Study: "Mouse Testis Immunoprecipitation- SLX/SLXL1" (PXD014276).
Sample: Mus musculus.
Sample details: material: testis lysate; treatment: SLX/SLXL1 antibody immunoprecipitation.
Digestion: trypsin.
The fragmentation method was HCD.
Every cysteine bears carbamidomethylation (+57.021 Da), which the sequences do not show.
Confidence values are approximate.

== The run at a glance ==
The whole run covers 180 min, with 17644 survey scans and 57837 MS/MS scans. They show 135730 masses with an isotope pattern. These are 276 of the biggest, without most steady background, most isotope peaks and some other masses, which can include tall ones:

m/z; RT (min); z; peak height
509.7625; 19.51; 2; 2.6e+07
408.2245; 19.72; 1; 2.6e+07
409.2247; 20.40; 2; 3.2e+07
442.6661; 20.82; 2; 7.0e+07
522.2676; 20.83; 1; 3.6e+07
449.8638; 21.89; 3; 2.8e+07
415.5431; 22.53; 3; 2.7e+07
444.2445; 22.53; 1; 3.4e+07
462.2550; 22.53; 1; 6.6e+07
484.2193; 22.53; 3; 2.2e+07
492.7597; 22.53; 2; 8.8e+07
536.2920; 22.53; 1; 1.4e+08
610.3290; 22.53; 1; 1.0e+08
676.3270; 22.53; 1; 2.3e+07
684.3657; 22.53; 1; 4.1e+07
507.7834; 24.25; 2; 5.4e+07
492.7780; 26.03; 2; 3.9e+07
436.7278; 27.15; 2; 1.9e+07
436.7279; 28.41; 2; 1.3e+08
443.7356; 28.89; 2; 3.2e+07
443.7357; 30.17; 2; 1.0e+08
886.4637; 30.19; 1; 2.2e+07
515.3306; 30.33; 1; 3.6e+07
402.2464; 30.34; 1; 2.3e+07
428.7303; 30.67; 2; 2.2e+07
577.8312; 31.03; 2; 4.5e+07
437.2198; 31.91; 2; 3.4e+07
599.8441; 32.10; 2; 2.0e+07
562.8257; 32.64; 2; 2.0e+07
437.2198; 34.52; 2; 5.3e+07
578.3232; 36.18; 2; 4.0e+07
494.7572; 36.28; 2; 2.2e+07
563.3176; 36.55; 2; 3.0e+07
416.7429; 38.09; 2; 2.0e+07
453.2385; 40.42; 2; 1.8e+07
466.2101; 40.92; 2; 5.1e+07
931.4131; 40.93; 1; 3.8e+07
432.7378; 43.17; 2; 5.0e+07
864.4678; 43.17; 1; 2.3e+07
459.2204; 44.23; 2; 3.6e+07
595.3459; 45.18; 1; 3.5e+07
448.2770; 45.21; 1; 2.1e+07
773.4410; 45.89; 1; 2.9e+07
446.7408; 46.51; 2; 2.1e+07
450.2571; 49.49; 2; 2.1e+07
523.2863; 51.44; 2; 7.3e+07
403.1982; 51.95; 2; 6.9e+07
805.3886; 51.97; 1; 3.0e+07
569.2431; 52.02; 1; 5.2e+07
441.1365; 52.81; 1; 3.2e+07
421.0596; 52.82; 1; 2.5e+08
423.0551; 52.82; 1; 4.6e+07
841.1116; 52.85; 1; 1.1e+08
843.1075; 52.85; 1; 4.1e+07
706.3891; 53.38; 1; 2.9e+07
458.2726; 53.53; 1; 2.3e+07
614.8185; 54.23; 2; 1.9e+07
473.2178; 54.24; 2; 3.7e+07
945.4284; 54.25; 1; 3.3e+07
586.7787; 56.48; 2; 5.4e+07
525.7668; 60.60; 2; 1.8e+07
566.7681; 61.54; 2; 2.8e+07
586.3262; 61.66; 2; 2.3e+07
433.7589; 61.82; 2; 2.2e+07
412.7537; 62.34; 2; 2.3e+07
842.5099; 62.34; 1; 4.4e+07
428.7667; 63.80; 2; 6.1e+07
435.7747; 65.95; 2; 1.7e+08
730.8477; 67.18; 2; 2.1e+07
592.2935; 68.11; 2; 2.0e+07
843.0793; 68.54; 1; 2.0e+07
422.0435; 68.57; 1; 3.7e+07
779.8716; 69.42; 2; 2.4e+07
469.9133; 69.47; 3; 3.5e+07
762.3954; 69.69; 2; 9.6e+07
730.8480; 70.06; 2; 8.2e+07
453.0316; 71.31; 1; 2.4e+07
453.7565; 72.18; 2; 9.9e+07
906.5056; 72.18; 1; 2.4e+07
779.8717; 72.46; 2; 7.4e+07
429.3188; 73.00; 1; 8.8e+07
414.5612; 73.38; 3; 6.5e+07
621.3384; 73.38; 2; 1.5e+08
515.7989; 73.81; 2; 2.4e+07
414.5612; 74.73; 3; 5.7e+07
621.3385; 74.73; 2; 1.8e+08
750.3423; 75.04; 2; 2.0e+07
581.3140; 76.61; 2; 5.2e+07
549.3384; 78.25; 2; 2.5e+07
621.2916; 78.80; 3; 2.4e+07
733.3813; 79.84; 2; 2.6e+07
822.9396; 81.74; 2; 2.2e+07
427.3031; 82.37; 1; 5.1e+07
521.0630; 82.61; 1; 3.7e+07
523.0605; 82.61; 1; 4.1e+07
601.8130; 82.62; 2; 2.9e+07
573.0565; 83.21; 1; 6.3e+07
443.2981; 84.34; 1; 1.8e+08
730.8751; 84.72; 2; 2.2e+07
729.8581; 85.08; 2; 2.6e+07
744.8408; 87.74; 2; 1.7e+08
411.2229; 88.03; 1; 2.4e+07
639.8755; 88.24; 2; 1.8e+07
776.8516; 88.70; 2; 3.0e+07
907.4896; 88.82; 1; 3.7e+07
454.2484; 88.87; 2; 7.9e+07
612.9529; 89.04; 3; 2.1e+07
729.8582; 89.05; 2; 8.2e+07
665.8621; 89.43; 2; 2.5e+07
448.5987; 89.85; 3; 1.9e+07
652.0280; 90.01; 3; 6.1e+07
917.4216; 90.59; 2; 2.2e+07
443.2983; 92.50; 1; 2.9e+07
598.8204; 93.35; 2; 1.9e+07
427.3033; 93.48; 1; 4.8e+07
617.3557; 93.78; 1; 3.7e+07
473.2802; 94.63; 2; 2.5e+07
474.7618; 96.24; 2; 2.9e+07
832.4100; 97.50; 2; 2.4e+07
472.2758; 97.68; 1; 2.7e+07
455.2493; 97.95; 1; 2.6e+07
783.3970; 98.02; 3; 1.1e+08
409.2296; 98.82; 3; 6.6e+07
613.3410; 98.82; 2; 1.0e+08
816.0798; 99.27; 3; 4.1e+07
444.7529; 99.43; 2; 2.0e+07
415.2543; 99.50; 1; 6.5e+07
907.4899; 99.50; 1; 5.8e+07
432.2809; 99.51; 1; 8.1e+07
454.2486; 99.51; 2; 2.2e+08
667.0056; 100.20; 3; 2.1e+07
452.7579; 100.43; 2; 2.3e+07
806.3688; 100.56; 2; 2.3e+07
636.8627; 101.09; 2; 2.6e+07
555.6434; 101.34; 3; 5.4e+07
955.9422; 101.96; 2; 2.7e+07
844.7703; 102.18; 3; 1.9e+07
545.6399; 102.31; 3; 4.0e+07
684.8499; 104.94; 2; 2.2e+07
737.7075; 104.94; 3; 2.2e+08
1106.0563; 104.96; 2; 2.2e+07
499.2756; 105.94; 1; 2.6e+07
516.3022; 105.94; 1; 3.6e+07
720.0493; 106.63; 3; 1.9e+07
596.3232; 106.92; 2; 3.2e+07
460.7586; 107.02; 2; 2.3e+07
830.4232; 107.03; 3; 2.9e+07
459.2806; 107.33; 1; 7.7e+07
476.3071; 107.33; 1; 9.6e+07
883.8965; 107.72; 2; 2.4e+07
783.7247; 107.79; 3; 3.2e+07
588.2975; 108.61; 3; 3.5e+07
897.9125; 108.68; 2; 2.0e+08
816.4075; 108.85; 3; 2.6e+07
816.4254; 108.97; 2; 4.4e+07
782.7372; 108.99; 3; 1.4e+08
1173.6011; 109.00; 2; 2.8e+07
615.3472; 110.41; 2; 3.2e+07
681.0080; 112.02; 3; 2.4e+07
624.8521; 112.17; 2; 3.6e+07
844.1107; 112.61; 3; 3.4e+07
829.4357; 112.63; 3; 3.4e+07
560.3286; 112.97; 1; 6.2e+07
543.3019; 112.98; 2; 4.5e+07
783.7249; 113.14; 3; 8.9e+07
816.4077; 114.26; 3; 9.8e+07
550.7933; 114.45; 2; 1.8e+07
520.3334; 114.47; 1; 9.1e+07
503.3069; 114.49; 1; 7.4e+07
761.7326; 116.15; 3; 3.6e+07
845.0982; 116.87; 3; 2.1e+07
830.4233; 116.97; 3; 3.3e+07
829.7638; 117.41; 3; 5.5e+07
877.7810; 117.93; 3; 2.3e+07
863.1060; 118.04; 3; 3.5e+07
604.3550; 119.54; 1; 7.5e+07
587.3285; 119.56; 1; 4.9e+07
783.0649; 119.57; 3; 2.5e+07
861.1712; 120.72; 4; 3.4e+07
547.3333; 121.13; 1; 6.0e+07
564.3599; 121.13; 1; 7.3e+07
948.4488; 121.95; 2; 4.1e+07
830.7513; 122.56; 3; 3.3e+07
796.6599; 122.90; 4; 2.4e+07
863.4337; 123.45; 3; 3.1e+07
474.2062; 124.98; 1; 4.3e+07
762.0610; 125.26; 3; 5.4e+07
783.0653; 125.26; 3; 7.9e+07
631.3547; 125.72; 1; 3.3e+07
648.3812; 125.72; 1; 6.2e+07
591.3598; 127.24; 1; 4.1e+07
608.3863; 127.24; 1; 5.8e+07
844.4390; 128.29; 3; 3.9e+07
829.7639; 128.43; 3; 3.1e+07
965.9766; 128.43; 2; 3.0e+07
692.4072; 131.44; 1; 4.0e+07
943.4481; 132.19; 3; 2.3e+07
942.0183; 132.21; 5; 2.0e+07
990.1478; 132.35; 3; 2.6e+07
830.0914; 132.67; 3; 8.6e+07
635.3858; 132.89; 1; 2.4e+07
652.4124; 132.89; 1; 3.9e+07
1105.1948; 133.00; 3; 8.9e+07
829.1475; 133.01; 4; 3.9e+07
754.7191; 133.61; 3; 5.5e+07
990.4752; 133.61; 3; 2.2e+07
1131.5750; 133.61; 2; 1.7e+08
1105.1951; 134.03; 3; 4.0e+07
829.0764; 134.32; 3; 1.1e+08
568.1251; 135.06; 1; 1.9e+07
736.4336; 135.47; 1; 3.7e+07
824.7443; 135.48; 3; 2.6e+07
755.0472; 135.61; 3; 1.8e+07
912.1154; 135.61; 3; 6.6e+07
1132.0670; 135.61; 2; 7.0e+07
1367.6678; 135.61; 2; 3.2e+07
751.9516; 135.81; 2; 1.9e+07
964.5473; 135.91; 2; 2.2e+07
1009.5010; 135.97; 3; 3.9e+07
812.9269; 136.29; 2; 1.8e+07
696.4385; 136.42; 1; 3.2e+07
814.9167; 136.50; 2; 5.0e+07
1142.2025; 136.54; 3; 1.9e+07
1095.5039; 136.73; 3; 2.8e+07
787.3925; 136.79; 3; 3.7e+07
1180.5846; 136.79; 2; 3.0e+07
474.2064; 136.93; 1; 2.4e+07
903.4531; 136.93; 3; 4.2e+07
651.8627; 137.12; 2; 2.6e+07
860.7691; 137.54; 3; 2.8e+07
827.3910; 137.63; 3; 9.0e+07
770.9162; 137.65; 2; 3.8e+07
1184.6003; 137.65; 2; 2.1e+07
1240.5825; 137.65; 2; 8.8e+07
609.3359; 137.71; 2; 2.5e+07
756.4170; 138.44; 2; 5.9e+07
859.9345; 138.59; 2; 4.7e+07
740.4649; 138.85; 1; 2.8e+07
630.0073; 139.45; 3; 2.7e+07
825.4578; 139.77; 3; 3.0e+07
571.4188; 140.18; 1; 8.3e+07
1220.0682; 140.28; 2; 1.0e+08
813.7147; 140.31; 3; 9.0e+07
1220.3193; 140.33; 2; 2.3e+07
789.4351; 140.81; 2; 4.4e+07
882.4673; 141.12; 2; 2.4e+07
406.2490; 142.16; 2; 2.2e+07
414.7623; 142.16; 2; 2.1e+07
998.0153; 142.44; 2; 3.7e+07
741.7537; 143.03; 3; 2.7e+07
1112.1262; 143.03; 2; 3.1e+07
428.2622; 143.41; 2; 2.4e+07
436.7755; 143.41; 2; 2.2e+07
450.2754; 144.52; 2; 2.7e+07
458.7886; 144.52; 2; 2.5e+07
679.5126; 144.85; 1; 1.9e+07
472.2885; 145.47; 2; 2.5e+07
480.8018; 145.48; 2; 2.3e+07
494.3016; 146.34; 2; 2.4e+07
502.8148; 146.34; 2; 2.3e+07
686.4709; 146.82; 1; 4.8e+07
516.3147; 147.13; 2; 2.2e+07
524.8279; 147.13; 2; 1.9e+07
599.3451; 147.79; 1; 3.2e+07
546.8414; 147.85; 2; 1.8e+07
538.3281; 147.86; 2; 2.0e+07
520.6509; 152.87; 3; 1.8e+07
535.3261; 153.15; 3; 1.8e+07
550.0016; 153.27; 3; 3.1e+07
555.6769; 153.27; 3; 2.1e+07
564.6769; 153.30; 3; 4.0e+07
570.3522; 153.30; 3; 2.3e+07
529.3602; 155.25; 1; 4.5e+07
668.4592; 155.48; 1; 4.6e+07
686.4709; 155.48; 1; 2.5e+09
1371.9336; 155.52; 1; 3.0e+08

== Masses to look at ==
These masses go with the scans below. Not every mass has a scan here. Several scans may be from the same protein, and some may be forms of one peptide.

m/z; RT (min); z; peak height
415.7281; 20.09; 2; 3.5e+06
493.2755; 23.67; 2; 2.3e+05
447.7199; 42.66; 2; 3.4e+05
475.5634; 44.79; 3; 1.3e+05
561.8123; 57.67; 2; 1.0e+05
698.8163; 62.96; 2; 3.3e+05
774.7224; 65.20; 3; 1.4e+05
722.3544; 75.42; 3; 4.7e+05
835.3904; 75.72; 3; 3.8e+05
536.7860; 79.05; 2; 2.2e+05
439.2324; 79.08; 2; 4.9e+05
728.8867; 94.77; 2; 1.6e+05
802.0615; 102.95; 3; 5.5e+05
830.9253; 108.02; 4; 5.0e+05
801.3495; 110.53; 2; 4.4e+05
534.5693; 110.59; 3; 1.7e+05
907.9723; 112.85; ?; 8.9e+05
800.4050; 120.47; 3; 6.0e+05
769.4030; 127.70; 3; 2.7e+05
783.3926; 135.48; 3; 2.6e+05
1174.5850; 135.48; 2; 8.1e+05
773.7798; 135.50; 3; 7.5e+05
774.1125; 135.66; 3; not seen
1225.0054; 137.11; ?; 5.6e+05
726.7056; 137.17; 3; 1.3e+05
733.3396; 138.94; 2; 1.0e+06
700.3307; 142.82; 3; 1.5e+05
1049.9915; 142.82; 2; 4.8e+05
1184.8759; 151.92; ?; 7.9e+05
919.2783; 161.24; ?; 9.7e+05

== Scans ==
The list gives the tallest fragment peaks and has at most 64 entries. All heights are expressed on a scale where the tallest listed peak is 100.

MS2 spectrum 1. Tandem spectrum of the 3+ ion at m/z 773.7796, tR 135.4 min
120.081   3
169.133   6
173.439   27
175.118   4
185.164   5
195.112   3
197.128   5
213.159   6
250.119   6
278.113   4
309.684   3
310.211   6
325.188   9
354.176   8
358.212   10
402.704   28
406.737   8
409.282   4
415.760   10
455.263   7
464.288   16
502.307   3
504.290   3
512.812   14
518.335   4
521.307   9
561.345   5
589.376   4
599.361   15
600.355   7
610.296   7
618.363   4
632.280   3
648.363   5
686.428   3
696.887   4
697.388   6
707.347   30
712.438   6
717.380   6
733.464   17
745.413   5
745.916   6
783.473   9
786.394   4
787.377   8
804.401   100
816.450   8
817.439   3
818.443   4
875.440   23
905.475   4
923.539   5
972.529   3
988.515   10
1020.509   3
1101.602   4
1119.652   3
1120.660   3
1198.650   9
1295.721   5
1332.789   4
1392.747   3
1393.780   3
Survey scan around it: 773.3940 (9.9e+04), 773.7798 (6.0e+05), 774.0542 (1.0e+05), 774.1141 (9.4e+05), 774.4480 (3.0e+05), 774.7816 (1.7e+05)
Matched peaks: 804.401 = y7+, 707.347 = y6+, 402.704 = y7++, 875.440 = y8+, 733.464 = b7+, 988.515 = y9+, 1198.650 = y11+, 521.307 = PVPLN internal, 325.188 = PLN internal, 354.176 = y6++, 787.377 = y7-NH3+, 610.296 = y5+, 250.119 = NY-CO internal, 745.916 = y14++ 13C, 310.211 = b3+, 169.133 = PV-CO internal, 697.388 = y13++ 13C, 213.159 = b2+, 185.164 = a2+, 1295.721 = y12+, 745.413 = y14++, 648.363 = y12++, 197.128 = PV internal, 409.282 = b4+, 278.113 = NY internal, 618.363 = PVPLNP internal, 1101.602 = y10+, 696.887 = y13++, 175.118 = y1+, 786.394 = y7-H2O+, 518.335 = PPPLL internal, 1392.747 = y13+, 195.112 = PP internal
Candidates: {"VLPVPLNPPPPPLLAPPASNYR": 0.99}

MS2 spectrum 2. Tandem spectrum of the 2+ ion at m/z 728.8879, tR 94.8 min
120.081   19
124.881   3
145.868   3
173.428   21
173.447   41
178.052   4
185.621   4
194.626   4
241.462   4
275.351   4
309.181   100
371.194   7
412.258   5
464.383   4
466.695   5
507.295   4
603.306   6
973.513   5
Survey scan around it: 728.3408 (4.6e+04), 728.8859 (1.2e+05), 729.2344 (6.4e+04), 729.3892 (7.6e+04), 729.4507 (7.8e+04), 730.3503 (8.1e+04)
Matched peaks: 371.194 = b3+, 603.306 = y5+, 973.513 = y8+
Candidates: {"QELLEQIAEQQK": 0.90}

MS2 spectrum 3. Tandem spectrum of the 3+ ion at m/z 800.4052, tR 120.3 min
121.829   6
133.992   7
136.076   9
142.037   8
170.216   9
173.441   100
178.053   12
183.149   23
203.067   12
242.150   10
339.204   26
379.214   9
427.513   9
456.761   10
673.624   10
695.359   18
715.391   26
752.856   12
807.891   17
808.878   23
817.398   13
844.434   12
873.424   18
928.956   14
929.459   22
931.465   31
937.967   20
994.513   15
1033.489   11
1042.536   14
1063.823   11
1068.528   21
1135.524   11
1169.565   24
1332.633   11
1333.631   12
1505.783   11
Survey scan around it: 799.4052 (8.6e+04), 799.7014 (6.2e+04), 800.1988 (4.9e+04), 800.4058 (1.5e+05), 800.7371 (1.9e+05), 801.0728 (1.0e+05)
Matched peaks: 931.465 = y8+, 715.391 = y6+, 339.204 = PLQ internal, 1169.565 = y10+, 929.459 = y16-NH3++ 13C, 1068.528 = y9+, 695.359 = y18+++, 807.891 = y14-H2O++, 928.956 = y16-NH3++, 1042.536 = y18++, 203.067 = b2+, 752.856 = y13++, 1333.631 = y11+ 13C, 844.434 = y7+, 1332.633 = y11+, 136.076 = Y immonium
Candidates: {"SDLPLQIQTAYTHSEGPWLSR": 0.99}

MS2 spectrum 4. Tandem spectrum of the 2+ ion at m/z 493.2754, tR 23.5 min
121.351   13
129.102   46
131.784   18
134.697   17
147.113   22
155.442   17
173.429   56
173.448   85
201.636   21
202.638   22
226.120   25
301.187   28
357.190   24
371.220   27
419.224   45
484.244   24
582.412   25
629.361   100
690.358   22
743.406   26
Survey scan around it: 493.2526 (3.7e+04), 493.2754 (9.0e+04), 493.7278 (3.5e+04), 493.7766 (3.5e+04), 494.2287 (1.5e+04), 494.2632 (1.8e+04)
Matched peaks: 629.361 = y6+, 129.102 = y1-H2O+, 419.224 = y4+, 743.406 = y7+, 226.120 = b2-NH3+, 357.190 = b3+, 147.113 = y1+
Candidates: {"NKNPISQGK": 0.90}

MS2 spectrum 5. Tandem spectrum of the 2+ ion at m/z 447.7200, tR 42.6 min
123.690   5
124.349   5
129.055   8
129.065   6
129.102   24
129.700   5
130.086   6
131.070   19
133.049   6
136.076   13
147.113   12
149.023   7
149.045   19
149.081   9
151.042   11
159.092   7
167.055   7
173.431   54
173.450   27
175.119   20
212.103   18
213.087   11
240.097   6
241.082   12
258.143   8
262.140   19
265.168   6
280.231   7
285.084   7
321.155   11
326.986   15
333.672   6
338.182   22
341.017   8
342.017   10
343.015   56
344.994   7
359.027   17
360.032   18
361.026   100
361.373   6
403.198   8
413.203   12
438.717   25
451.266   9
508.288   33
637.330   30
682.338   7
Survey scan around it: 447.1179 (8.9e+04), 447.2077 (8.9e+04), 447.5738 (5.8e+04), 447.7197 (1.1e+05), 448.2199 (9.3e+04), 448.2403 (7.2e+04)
Matched peaks: 508.288 = y4+, 637.330 = y5+, 438.717 = precursor-H2O++, 338.182 = y2+, 175.119 = y1+, 136.076 = Y immonium, 241.082 = b2-NH3+, 321.155 = y2-NH3+, 451.266 = y3+, 240.097 = b2-H2O+
Candidates: {"QEEGLYR": 0.99}

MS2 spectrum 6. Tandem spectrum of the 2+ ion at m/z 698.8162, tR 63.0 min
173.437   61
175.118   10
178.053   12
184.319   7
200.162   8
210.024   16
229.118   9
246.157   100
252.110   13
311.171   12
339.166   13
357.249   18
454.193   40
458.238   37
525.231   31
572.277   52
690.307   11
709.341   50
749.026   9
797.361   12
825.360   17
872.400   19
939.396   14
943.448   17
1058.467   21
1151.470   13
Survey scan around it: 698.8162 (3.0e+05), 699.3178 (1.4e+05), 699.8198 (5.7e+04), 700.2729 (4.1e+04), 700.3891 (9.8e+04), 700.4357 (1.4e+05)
Matched peaks: 246.157 = y2+, 572.277 = y5+, 709.341 = y6+, 454.193 = b4+, 458.238 = y4+, 525.231 = b5+, 1058.467 = y9+, 872.400 = y7+, 943.448 = y8+, 825.360 = b7+, 939.396 = b8+, 252.110 = HN internal, 339.166 = b3+, 1151.470 = b10+, 797.361 = a7+, 311.171 = a3+, 690.307 = precursor-NH3++, 175.118 = y1+, 229.118 = ID internal
Candidates: {"[Gln->pyro-Glu]-QNIDAYHNPDAR": 0.99}

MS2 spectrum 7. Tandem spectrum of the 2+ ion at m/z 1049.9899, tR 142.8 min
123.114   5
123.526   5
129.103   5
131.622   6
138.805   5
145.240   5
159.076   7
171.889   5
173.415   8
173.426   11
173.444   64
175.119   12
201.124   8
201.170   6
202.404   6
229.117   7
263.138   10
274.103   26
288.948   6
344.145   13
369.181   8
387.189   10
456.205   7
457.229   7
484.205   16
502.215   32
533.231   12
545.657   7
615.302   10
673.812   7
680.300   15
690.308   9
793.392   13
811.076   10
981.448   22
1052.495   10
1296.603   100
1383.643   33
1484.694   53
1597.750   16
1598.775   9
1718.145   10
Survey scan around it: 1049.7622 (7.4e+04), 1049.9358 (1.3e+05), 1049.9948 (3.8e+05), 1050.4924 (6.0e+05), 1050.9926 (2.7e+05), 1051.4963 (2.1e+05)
Matched peaks: 1296.603 = y12+, 1484.694 = y14+, 1383.643 = y13+, 502.215 = b5+, 274.103 = b3+, 981.448 = y9+, 484.205 = b5-H2O+, 1597.750 = y15+, 680.300 = y6+, 793.392 = y7+, 344.145 = DLD internal, 175.119 = y1+, 533.231 = y5+, 387.189 = b4+, 615.302 = b6+, 1052.495 = y10+, 201.124 = DL-CO internal, 369.181 = b4-H2O+, 457.229 = DLDI internal, 229.117 = DL internal, 159.076 = b2+
Candidates: {"SADLDITSPFAGMLFGGEDR": 0.99}

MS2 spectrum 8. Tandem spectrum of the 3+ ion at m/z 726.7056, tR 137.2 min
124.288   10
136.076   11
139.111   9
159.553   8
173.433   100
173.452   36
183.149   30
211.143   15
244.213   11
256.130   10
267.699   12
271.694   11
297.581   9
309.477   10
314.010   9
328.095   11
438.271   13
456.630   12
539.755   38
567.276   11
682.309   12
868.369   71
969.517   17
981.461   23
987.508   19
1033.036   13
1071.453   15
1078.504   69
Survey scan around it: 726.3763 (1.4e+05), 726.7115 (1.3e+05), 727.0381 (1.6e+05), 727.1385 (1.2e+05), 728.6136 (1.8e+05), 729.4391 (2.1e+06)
Matched peaks: 868.369 = y7+, 1078.504 = y9+, 539.755 = y9++, 183.149 = PL-CO internal, 981.461 = y8+, 987.508 = b10+, 211.143 = PL internal, 438.271 = b5+, 682.309 = y5+, 567.276 = y4+, 136.076 = Y immonium
Candidates: {"GPLGIEYGLSLPLGEDYEQK": 0.90}

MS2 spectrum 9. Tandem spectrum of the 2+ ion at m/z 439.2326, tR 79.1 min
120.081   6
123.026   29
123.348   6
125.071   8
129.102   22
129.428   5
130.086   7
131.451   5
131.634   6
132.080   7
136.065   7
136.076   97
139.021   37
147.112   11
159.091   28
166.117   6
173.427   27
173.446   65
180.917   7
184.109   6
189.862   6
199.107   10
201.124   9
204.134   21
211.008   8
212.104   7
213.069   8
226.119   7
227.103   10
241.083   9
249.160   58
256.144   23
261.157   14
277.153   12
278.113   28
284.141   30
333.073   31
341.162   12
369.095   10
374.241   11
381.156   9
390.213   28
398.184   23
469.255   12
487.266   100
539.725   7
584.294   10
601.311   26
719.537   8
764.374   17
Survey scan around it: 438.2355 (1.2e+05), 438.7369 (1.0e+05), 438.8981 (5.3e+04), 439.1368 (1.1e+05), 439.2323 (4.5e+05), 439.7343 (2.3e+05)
Matched peaks: 487.266 = y4+, 136.076 = Y immonium, 249.160 = a2+, 284.141 = PW internal, 278.113 = YN internal, 159.091 = W immonium, 390.213 = y3+, 601.311 = y5+, 398.184 = NPW internal, 256.144 = PW-CO internal, 129.102 = y1-H2O+, 204.134 = y2+, 764.374 = y6+, 341.162 = PWG internal, 469.255 = y4-H2O+, 277.153 = b2+, 147.112 = y1+, 130.086 = y1-NH3+, 212.104 = NP internal, 184.109 = NP-CO internal
Candidates: {"IYNPWGK": 0.99}

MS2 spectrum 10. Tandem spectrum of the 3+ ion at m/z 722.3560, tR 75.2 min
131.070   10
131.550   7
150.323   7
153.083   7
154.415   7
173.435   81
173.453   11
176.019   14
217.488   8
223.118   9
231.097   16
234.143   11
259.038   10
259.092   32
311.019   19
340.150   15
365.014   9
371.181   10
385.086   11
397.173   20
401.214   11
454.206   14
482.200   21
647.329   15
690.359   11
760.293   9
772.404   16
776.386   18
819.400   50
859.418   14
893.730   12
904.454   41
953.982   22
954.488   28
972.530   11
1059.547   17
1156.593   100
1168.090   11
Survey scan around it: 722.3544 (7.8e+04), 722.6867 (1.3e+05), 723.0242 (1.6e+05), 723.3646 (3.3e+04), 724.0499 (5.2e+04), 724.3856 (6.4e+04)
Matched peaks: 1156.593 = y12+, 819.400 = y17++, 904.454 = y19++, 259.092 = b2+, 954.488 = y10-H2O+, 953.982 = y20++, 397.173 = b4-H2O+, 1059.547 = y11+, 231.097 = a2+, 772.404 = y8+, 340.150 = b3-H2O+, 647.329 = y13++, 859.418 = y9+, 401.214 = y3+, 972.530 = y10+
Candidates: {"EEVGISGAEHPSLSGSAGVPER": 0.90}

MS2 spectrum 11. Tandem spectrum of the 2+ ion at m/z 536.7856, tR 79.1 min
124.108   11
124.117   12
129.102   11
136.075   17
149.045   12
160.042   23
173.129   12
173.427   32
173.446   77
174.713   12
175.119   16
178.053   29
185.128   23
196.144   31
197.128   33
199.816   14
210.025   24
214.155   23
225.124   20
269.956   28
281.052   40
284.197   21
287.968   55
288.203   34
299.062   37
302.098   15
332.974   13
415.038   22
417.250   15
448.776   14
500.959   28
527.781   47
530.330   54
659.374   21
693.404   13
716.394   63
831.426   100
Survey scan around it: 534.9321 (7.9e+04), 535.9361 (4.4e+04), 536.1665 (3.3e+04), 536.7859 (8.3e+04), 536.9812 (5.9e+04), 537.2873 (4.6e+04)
Matched peaks: 831.426 = y7+, 716.394 = y6+, 530.330 = y4+, 527.781 = precursor-H2O++, 288.203 = y2+, 214.155 = a2+, 659.374 = y5+, 225.124 = b2-NH3+, 175.119 = y1+, 302.098 = DGE internal, 417.250 = y3+
Candidates: {"QLDGEIELR": 0.99}

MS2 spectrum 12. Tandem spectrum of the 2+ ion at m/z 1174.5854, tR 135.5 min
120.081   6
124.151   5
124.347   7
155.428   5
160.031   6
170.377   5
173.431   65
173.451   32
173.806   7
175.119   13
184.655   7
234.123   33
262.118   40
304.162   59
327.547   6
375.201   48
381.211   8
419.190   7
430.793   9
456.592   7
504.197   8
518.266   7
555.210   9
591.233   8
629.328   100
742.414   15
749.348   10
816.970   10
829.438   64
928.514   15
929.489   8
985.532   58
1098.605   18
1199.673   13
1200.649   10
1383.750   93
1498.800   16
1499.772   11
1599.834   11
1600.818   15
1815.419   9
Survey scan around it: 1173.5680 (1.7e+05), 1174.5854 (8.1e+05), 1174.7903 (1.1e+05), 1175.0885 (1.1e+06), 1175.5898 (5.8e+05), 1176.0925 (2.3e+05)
Matched peaks: 629.328 = y5+, 1383.750 = y13+, 829.438 = y7+, 304.162 = y2+, 985.532 = y9+, 375.201 = b3+, 262.118 = b2+, 234.123 = a2+, 1098.605 = y10+, 1498.800 = y14+, 742.414 = y6+, 928.514 = y8+, 1199.673 = y11+, 175.119 = y1+, 1599.834 = y15+, 749.348 = b7+, 419.190 = y3+, 120.081 = F immonium
Candidates: {"NFLSTGETDPSTLGVSLPIDER": 0.99}

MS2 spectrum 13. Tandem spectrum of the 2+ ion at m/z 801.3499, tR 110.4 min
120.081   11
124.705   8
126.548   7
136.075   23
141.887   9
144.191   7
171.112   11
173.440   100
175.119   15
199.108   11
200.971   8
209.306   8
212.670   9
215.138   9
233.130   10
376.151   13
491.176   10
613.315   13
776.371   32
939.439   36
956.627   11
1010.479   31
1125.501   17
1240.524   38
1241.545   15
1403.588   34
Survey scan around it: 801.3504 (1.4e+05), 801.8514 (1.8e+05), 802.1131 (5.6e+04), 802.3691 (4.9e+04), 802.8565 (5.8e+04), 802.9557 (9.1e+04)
Matched peaks: 1240.524 = y10+, 939.439 = y7+, 1403.588 = y11+, 776.371 = y6+, 1010.479 = y8+, 136.075 = Y immonium, 1125.501 = y9+, 175.119 = y1+, 613.315 = y5+, 376.151 = PYD internal, 199.108 = b2+, 171.112 = a2+, 120.081 = F immonium, 491.176 = PYDD internal
Candidates: {"TPYDDAYYFYGAR": 0.99}

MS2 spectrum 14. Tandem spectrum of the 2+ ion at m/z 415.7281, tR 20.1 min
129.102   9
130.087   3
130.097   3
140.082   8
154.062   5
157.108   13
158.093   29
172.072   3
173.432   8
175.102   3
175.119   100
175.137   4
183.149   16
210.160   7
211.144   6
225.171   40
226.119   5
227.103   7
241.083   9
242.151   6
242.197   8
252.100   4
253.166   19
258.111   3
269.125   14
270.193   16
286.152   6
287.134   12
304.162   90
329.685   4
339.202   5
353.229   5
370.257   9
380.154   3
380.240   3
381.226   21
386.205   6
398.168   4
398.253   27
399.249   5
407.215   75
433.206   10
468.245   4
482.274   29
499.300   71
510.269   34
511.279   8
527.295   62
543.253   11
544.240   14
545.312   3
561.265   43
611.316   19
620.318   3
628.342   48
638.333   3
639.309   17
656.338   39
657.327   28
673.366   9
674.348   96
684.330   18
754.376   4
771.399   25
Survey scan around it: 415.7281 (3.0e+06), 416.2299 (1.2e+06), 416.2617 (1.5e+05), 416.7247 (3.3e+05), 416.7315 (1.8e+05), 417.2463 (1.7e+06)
Matched peaks: 175.119 = y1+, 674.348 = y6+, 304.162 = y2+, 407.215 = precursor-NH3++, 499.300 = a5+, 527.295 = b5+, 628.342 = a6+, 561.265 = y5+, 656.338 = b6+, 510.269 = b5-NH3+, 158.093 = y1-NH3+, 657.327 = y6-NH3+, 381.226 = b3-H2O+, 253.166 = b2-NH3+, 639.309 = b6-NH3+, 270.193 = b2+, 544.240 = y5-NH3+, 157.108 = y1-H2O+, 287.134 = y2-NH3+, 543.253 = y5-H2O+, 242.197 = a2+, 286.152 = y2-H2O+, 638.333 = b6-H2O+, 258.111 = EAG internal
Candidates: {"RLEAGER": 0.70}

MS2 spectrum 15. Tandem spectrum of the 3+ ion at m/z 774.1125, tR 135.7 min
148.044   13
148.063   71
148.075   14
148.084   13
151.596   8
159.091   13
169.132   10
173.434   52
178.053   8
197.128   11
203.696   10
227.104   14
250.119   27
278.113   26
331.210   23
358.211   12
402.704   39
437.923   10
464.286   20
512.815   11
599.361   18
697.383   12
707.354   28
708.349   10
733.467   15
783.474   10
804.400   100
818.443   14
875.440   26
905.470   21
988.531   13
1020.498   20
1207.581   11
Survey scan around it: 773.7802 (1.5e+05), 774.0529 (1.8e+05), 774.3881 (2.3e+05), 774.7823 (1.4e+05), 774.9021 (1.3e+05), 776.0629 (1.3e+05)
Matched peaks: 804.400 = y7+, 402.704 = y7++, 707.354 = y6+, 875.440 = y8+, 599.361 = PPPPPL internal, 733.467 = b7+, 988.531 = y9+
Candidates: {"VLPVPLNPPPPPLLAPPASNYR as its M+1 isotope": 0.60}

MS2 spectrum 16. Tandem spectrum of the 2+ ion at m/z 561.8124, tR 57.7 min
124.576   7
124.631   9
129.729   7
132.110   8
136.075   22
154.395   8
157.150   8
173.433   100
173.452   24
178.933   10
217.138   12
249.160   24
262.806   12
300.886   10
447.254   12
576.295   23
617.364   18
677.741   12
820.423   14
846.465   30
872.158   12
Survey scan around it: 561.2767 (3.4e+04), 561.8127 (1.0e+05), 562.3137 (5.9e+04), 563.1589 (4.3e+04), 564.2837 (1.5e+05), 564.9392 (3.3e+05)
Matched peaks: 846.465 = y8+, 249.160 = a2+, 136.075 = Y immonium, 617.364 = y6+, 447.254 = y4+
Candidates: {"YLTQGITQAK": 0.90}

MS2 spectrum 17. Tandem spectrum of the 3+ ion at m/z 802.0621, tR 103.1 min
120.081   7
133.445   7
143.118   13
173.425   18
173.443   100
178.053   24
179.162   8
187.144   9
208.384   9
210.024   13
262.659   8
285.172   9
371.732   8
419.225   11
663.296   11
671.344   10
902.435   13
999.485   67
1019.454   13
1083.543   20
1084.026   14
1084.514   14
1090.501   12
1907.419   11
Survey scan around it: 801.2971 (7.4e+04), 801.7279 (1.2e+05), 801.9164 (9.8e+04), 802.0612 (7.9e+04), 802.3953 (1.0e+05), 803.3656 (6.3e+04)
Matched peaks: 1019.454 = y9+, 143.118 = a2+, 1090.501 = y10+, 419.225 = y4+, 663.296 = y6+
Candidates: {"AVVSIDQNLATSNAENLEDSANK as its M+1 isotope": 0.60}

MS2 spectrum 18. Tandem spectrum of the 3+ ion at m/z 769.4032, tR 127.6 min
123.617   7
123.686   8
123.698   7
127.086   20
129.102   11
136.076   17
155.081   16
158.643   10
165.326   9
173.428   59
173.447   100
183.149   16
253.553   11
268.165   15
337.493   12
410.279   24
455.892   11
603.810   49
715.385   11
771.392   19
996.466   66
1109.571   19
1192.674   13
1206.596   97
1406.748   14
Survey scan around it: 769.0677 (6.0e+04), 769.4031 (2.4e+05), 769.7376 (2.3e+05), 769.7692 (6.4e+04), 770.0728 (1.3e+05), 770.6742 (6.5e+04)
Relative to scan 8, this peptide measures about 128.09 Da heavier. Shifted by that mass, divided by the ion's charge: that scan's y7+ to 996.466 (y8+ here), y9+ to 1206.596 (y10+ here), y9++ to 603.810 (y10++ here).
Matched peaks: 1206.596 = y10+, 996.466 = y8+, 603.810 = y10++, 127.086 = a2+, 136.076 = Y immonium, 155.081 = b2+, 268.165 = b3+, 129.102 = y1-H2O+
Candidates: {"GPLGIEYGLSLPLGEDYEQKK": 0.60}

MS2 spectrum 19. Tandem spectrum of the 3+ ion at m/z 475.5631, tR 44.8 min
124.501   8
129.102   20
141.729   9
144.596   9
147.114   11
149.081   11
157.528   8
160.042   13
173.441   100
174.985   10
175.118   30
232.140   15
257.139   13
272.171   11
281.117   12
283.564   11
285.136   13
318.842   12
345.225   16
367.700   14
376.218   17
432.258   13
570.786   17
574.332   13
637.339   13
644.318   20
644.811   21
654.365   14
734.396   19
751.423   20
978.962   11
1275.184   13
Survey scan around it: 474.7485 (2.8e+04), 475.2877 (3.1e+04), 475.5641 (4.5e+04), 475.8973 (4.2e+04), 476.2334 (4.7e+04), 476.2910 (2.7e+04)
Matched peaks: 175.118 = y1+, 751.423 = y6+, 644.318 = y10++, 734.396 = y6-NH3+, 376.218 = y6++, 570.786 = y9++, 654.365 = y5+, 367.700 = y6-NH3++, 637.339 = y5-NH3+, 285.136 = b2+, 257.139 = a2+, 272.171 = y2+
Candidates: {"HFEEMPPERPR": 0.99}

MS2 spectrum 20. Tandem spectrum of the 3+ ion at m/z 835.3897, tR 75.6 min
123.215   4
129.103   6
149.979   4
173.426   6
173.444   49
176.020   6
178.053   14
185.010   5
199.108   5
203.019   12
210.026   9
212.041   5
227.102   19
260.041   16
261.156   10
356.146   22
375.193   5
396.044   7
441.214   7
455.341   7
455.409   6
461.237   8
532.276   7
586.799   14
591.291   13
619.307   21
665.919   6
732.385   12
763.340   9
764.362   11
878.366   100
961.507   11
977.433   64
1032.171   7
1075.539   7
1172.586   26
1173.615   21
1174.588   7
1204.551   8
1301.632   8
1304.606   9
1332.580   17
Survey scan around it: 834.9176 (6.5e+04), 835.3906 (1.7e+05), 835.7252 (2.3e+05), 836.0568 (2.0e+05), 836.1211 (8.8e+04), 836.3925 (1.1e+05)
Matched peaks: 878.366 = b8+, 977.433 = b9+, 1172.586 = y11+, 356.146 = PEE internal, 619.307 = y6+, 227.102 = PE internal, 1332.580 = b12+, 586.799 = y11++, 591.291 = b5+, 732.385 = y7+, 961.507 = y9+, 764.362 = y14++, 261.156 = y2+, 763.340 = b7+, 461.237 = y4+, 1301.632 = y12+, 1075.539 = y10+, 532.276 = y5+, 129.103 = y1-H2O+, 199.108 = PE-CO internal
Candidates: {"RGYVDGDDVPEEPNTQISAAENK": 0.99}

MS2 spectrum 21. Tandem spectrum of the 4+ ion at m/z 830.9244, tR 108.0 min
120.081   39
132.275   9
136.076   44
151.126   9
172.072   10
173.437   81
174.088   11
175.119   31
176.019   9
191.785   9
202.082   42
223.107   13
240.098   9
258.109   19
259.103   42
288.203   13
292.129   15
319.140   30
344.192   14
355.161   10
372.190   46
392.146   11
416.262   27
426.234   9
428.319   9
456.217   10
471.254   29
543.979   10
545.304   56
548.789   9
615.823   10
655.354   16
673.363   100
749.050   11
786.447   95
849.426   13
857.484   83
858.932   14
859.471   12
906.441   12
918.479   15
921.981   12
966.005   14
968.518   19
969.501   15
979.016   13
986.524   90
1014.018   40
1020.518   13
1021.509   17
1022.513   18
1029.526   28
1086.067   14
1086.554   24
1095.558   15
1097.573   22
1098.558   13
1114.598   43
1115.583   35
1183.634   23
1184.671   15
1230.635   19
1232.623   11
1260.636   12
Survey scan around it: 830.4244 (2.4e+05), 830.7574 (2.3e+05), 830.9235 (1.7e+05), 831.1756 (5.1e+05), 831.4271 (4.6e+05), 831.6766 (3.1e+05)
Matched peaks: 673.363 = y5+, 786.447 = y6+, 986.524 = y8+, 857.484 = y7+, 545.304 = y4+, 372.190 = b4+, 136.076 = Y immonium, 202.082 = b2+, 259.103 = b3+, 1014.018 = b19-NH3++, 120.081 = F immonium, 175.119 = y1+, 471.254 = b5+, 416.262 = y3+, 258.109 = QE internal, 968.518 = y8-H2O+, 1022.513 = b19++, 655.354 = y5-H2O+, 969.501 = y8-NH3+, 292.129 = YQ internal, 344.192 = a4+, 849.426 = b16-H2O++, 979.016 = b18++, 288.203 = y2+, 174.088 = a2+, 392.146 = FED internal, 355.161 = b4-NH3+, 548.789 = y9-H2O++, 240.098 = QE-H2O internal
Candidates: {"NSGLVFEDKPKPSTQSLQSYQEALQEQIR": 0.99}

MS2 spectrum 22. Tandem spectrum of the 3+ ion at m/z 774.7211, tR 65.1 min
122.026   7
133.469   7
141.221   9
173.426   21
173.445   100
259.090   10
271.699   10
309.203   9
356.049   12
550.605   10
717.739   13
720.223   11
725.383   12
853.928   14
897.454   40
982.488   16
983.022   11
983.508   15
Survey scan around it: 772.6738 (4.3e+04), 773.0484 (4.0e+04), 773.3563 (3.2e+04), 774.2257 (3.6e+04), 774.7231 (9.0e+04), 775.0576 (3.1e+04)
Matched peaks: 897.454 = y18++, 982.488 = y20++, 853.928 = y17++, 725.383 = y14++, 259.090 = b2+
Candidates: {"EEVGISGAEHPSLSGSAGVPERR as its M+1 isotope": 0.60}

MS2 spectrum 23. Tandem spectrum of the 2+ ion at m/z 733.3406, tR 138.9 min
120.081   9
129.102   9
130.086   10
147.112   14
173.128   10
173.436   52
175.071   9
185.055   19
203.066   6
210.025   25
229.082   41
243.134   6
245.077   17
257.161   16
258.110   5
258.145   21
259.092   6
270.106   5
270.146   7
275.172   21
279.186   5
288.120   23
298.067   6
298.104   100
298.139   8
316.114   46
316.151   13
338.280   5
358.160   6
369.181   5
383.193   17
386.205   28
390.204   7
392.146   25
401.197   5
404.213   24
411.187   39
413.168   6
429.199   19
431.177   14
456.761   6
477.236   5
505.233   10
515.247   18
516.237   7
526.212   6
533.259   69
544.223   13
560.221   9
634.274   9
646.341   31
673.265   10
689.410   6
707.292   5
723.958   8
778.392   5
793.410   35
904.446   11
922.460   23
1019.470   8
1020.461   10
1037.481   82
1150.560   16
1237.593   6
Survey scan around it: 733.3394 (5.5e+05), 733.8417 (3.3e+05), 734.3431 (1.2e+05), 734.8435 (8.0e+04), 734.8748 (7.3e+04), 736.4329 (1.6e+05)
Matched peaks: 298.104 = b3-H2O+, 1037.481 = y8+, 533.259 = y4+, 316.114 = b3+, 229.082 = b2+, 411.187 = b4-H2O+, 793.410 = y6+, 646.341 = y5+, 386.205 = y3-H2O+, 392.146 = DEF internal, 404.213 = y3+, 288.120 = a3+, 922.460 = y7+, 258.145 = y2-NH3+, 275.172 = y2+, 429.199 = b4+, 185.055 = DS-H2O internal, 515.247 = y4-H2O+, 245.077 = DE internal, 1150.560 = y9+, 257.161 = y2-H2O+, 431.177 = DSLD internal, 147.112 = y1+, 316.151 = DSL internal, 544.223 = b5+, 904.446 = y7-H2O+, 1020.461 = y8-NH3+, 130.086 = y1-NH3+, 673.265 = b6+, 129.102 = y1-H2O+, 120.081 = F immonium, 175.071 = DS-CO internal, 1019.470 = y8-H2O+, 298.139 = DSL-H2O internal, 516.237 = y4-NH3+, 390.204 = EFI internal, 358.160 = LDE internal, 1237.593 = y10+, 243.134 = IE internal, 203.066 = DS internal, 526.212 = b5-H2O+, 259.092 = EE internal, 258.110 = EQ internal
Candidates: {"[Acetyl]-ADSLDEFIEEQK": 0.99}

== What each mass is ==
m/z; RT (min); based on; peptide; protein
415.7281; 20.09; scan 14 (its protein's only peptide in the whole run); RLEAGER (uncertain); Fbxw8, if the peptide is right (rests on one peptide)
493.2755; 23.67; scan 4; NKNPISQGK; Cspp1
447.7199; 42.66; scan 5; QEEGLYR; Cspp1
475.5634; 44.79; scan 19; HFEEMPPERPR; Cspp1
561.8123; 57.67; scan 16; YLTQGITQAK; Cspp1
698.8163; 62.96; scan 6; [Gln->pyro-Glu]-QNIDAYHNPDAR; Cspp1
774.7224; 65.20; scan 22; EEVGISGAEHPSLSGSAGVPERR as its M+1 isotope (uncertain); Cspp1, if the peptide is right
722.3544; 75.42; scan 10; EEVGISGAEHPSLSGSAGVPER; Cspp1
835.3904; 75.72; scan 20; RGYVDGDDVPEEPNTQISAAENK; Cspp1
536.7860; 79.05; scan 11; QLDGEIELR; Cspp1
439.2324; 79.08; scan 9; IYNPWGK; Cspp1
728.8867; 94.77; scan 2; QELLEQIAEQQK; Cspp1
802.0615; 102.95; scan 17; AVVSIDQNLATSNAENLEDSANK as its M+1 isotope (uncertain); Cspp1, if the peptide is right
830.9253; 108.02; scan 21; NSGLVFEDKPKPSTQSLQSYQEALQEQIR; Cspp1
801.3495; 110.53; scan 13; TPYDDAYYFYGAR; Cspp1
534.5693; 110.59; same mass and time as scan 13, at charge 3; TPYDDAYYFYGAR; Cspp1
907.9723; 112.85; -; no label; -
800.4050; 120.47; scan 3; SDLPLQIQTAYTHSEGPWLSR; Cspp1
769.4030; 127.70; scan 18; GPLGIEYGLSLPLGEDYEQKK (uncertain); Cspp1, if the peptide is right
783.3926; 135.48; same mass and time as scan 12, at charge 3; NFLSTGETDPSTLGVSLPIDER; Cspp1
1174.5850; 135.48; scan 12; NFLSTGETDPSTLGVSLPIDER; Cspp1
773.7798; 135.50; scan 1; VLPVPLNPPPPPLLAPPASNYR; Cspp1
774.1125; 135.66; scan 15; VLPVPLNPPPPPLLAPPASNYR as its M+1 isotope (uncertain); Cspp1, if the peptide is right
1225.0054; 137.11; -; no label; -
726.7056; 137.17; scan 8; GPLGIEYGLSLPLGEDYEQK; Cspp1
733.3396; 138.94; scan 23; [Acetyl]-ADSLDEFIEEQK; Cspp1
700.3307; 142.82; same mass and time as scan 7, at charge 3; SADLDITSPFAGMLFGGEDR; Cspp1
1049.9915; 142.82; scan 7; SADLDITSPFAGMLFGGEDR; Cspp1
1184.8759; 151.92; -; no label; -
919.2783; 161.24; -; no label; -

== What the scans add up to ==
- Scans 1, 2, 3, 4, 5, 6, 7, 8, 9, 10, 11, 12, 13, 16, 19, 20, 21 and 23: 18 peptides of Centrosome and spindle pole associated protein 1 (Cspp1, B2RX88). These scans cover residues 2-13, 65-84, 99-108, 112-133, 176-221, 231-252, 308-330, 340-359, 371-382, 418-428, 475-509, 562-590, 616-622 and 646-657 of its 1205 residues. Scans 15, 17, 18 and 22 may belong here too.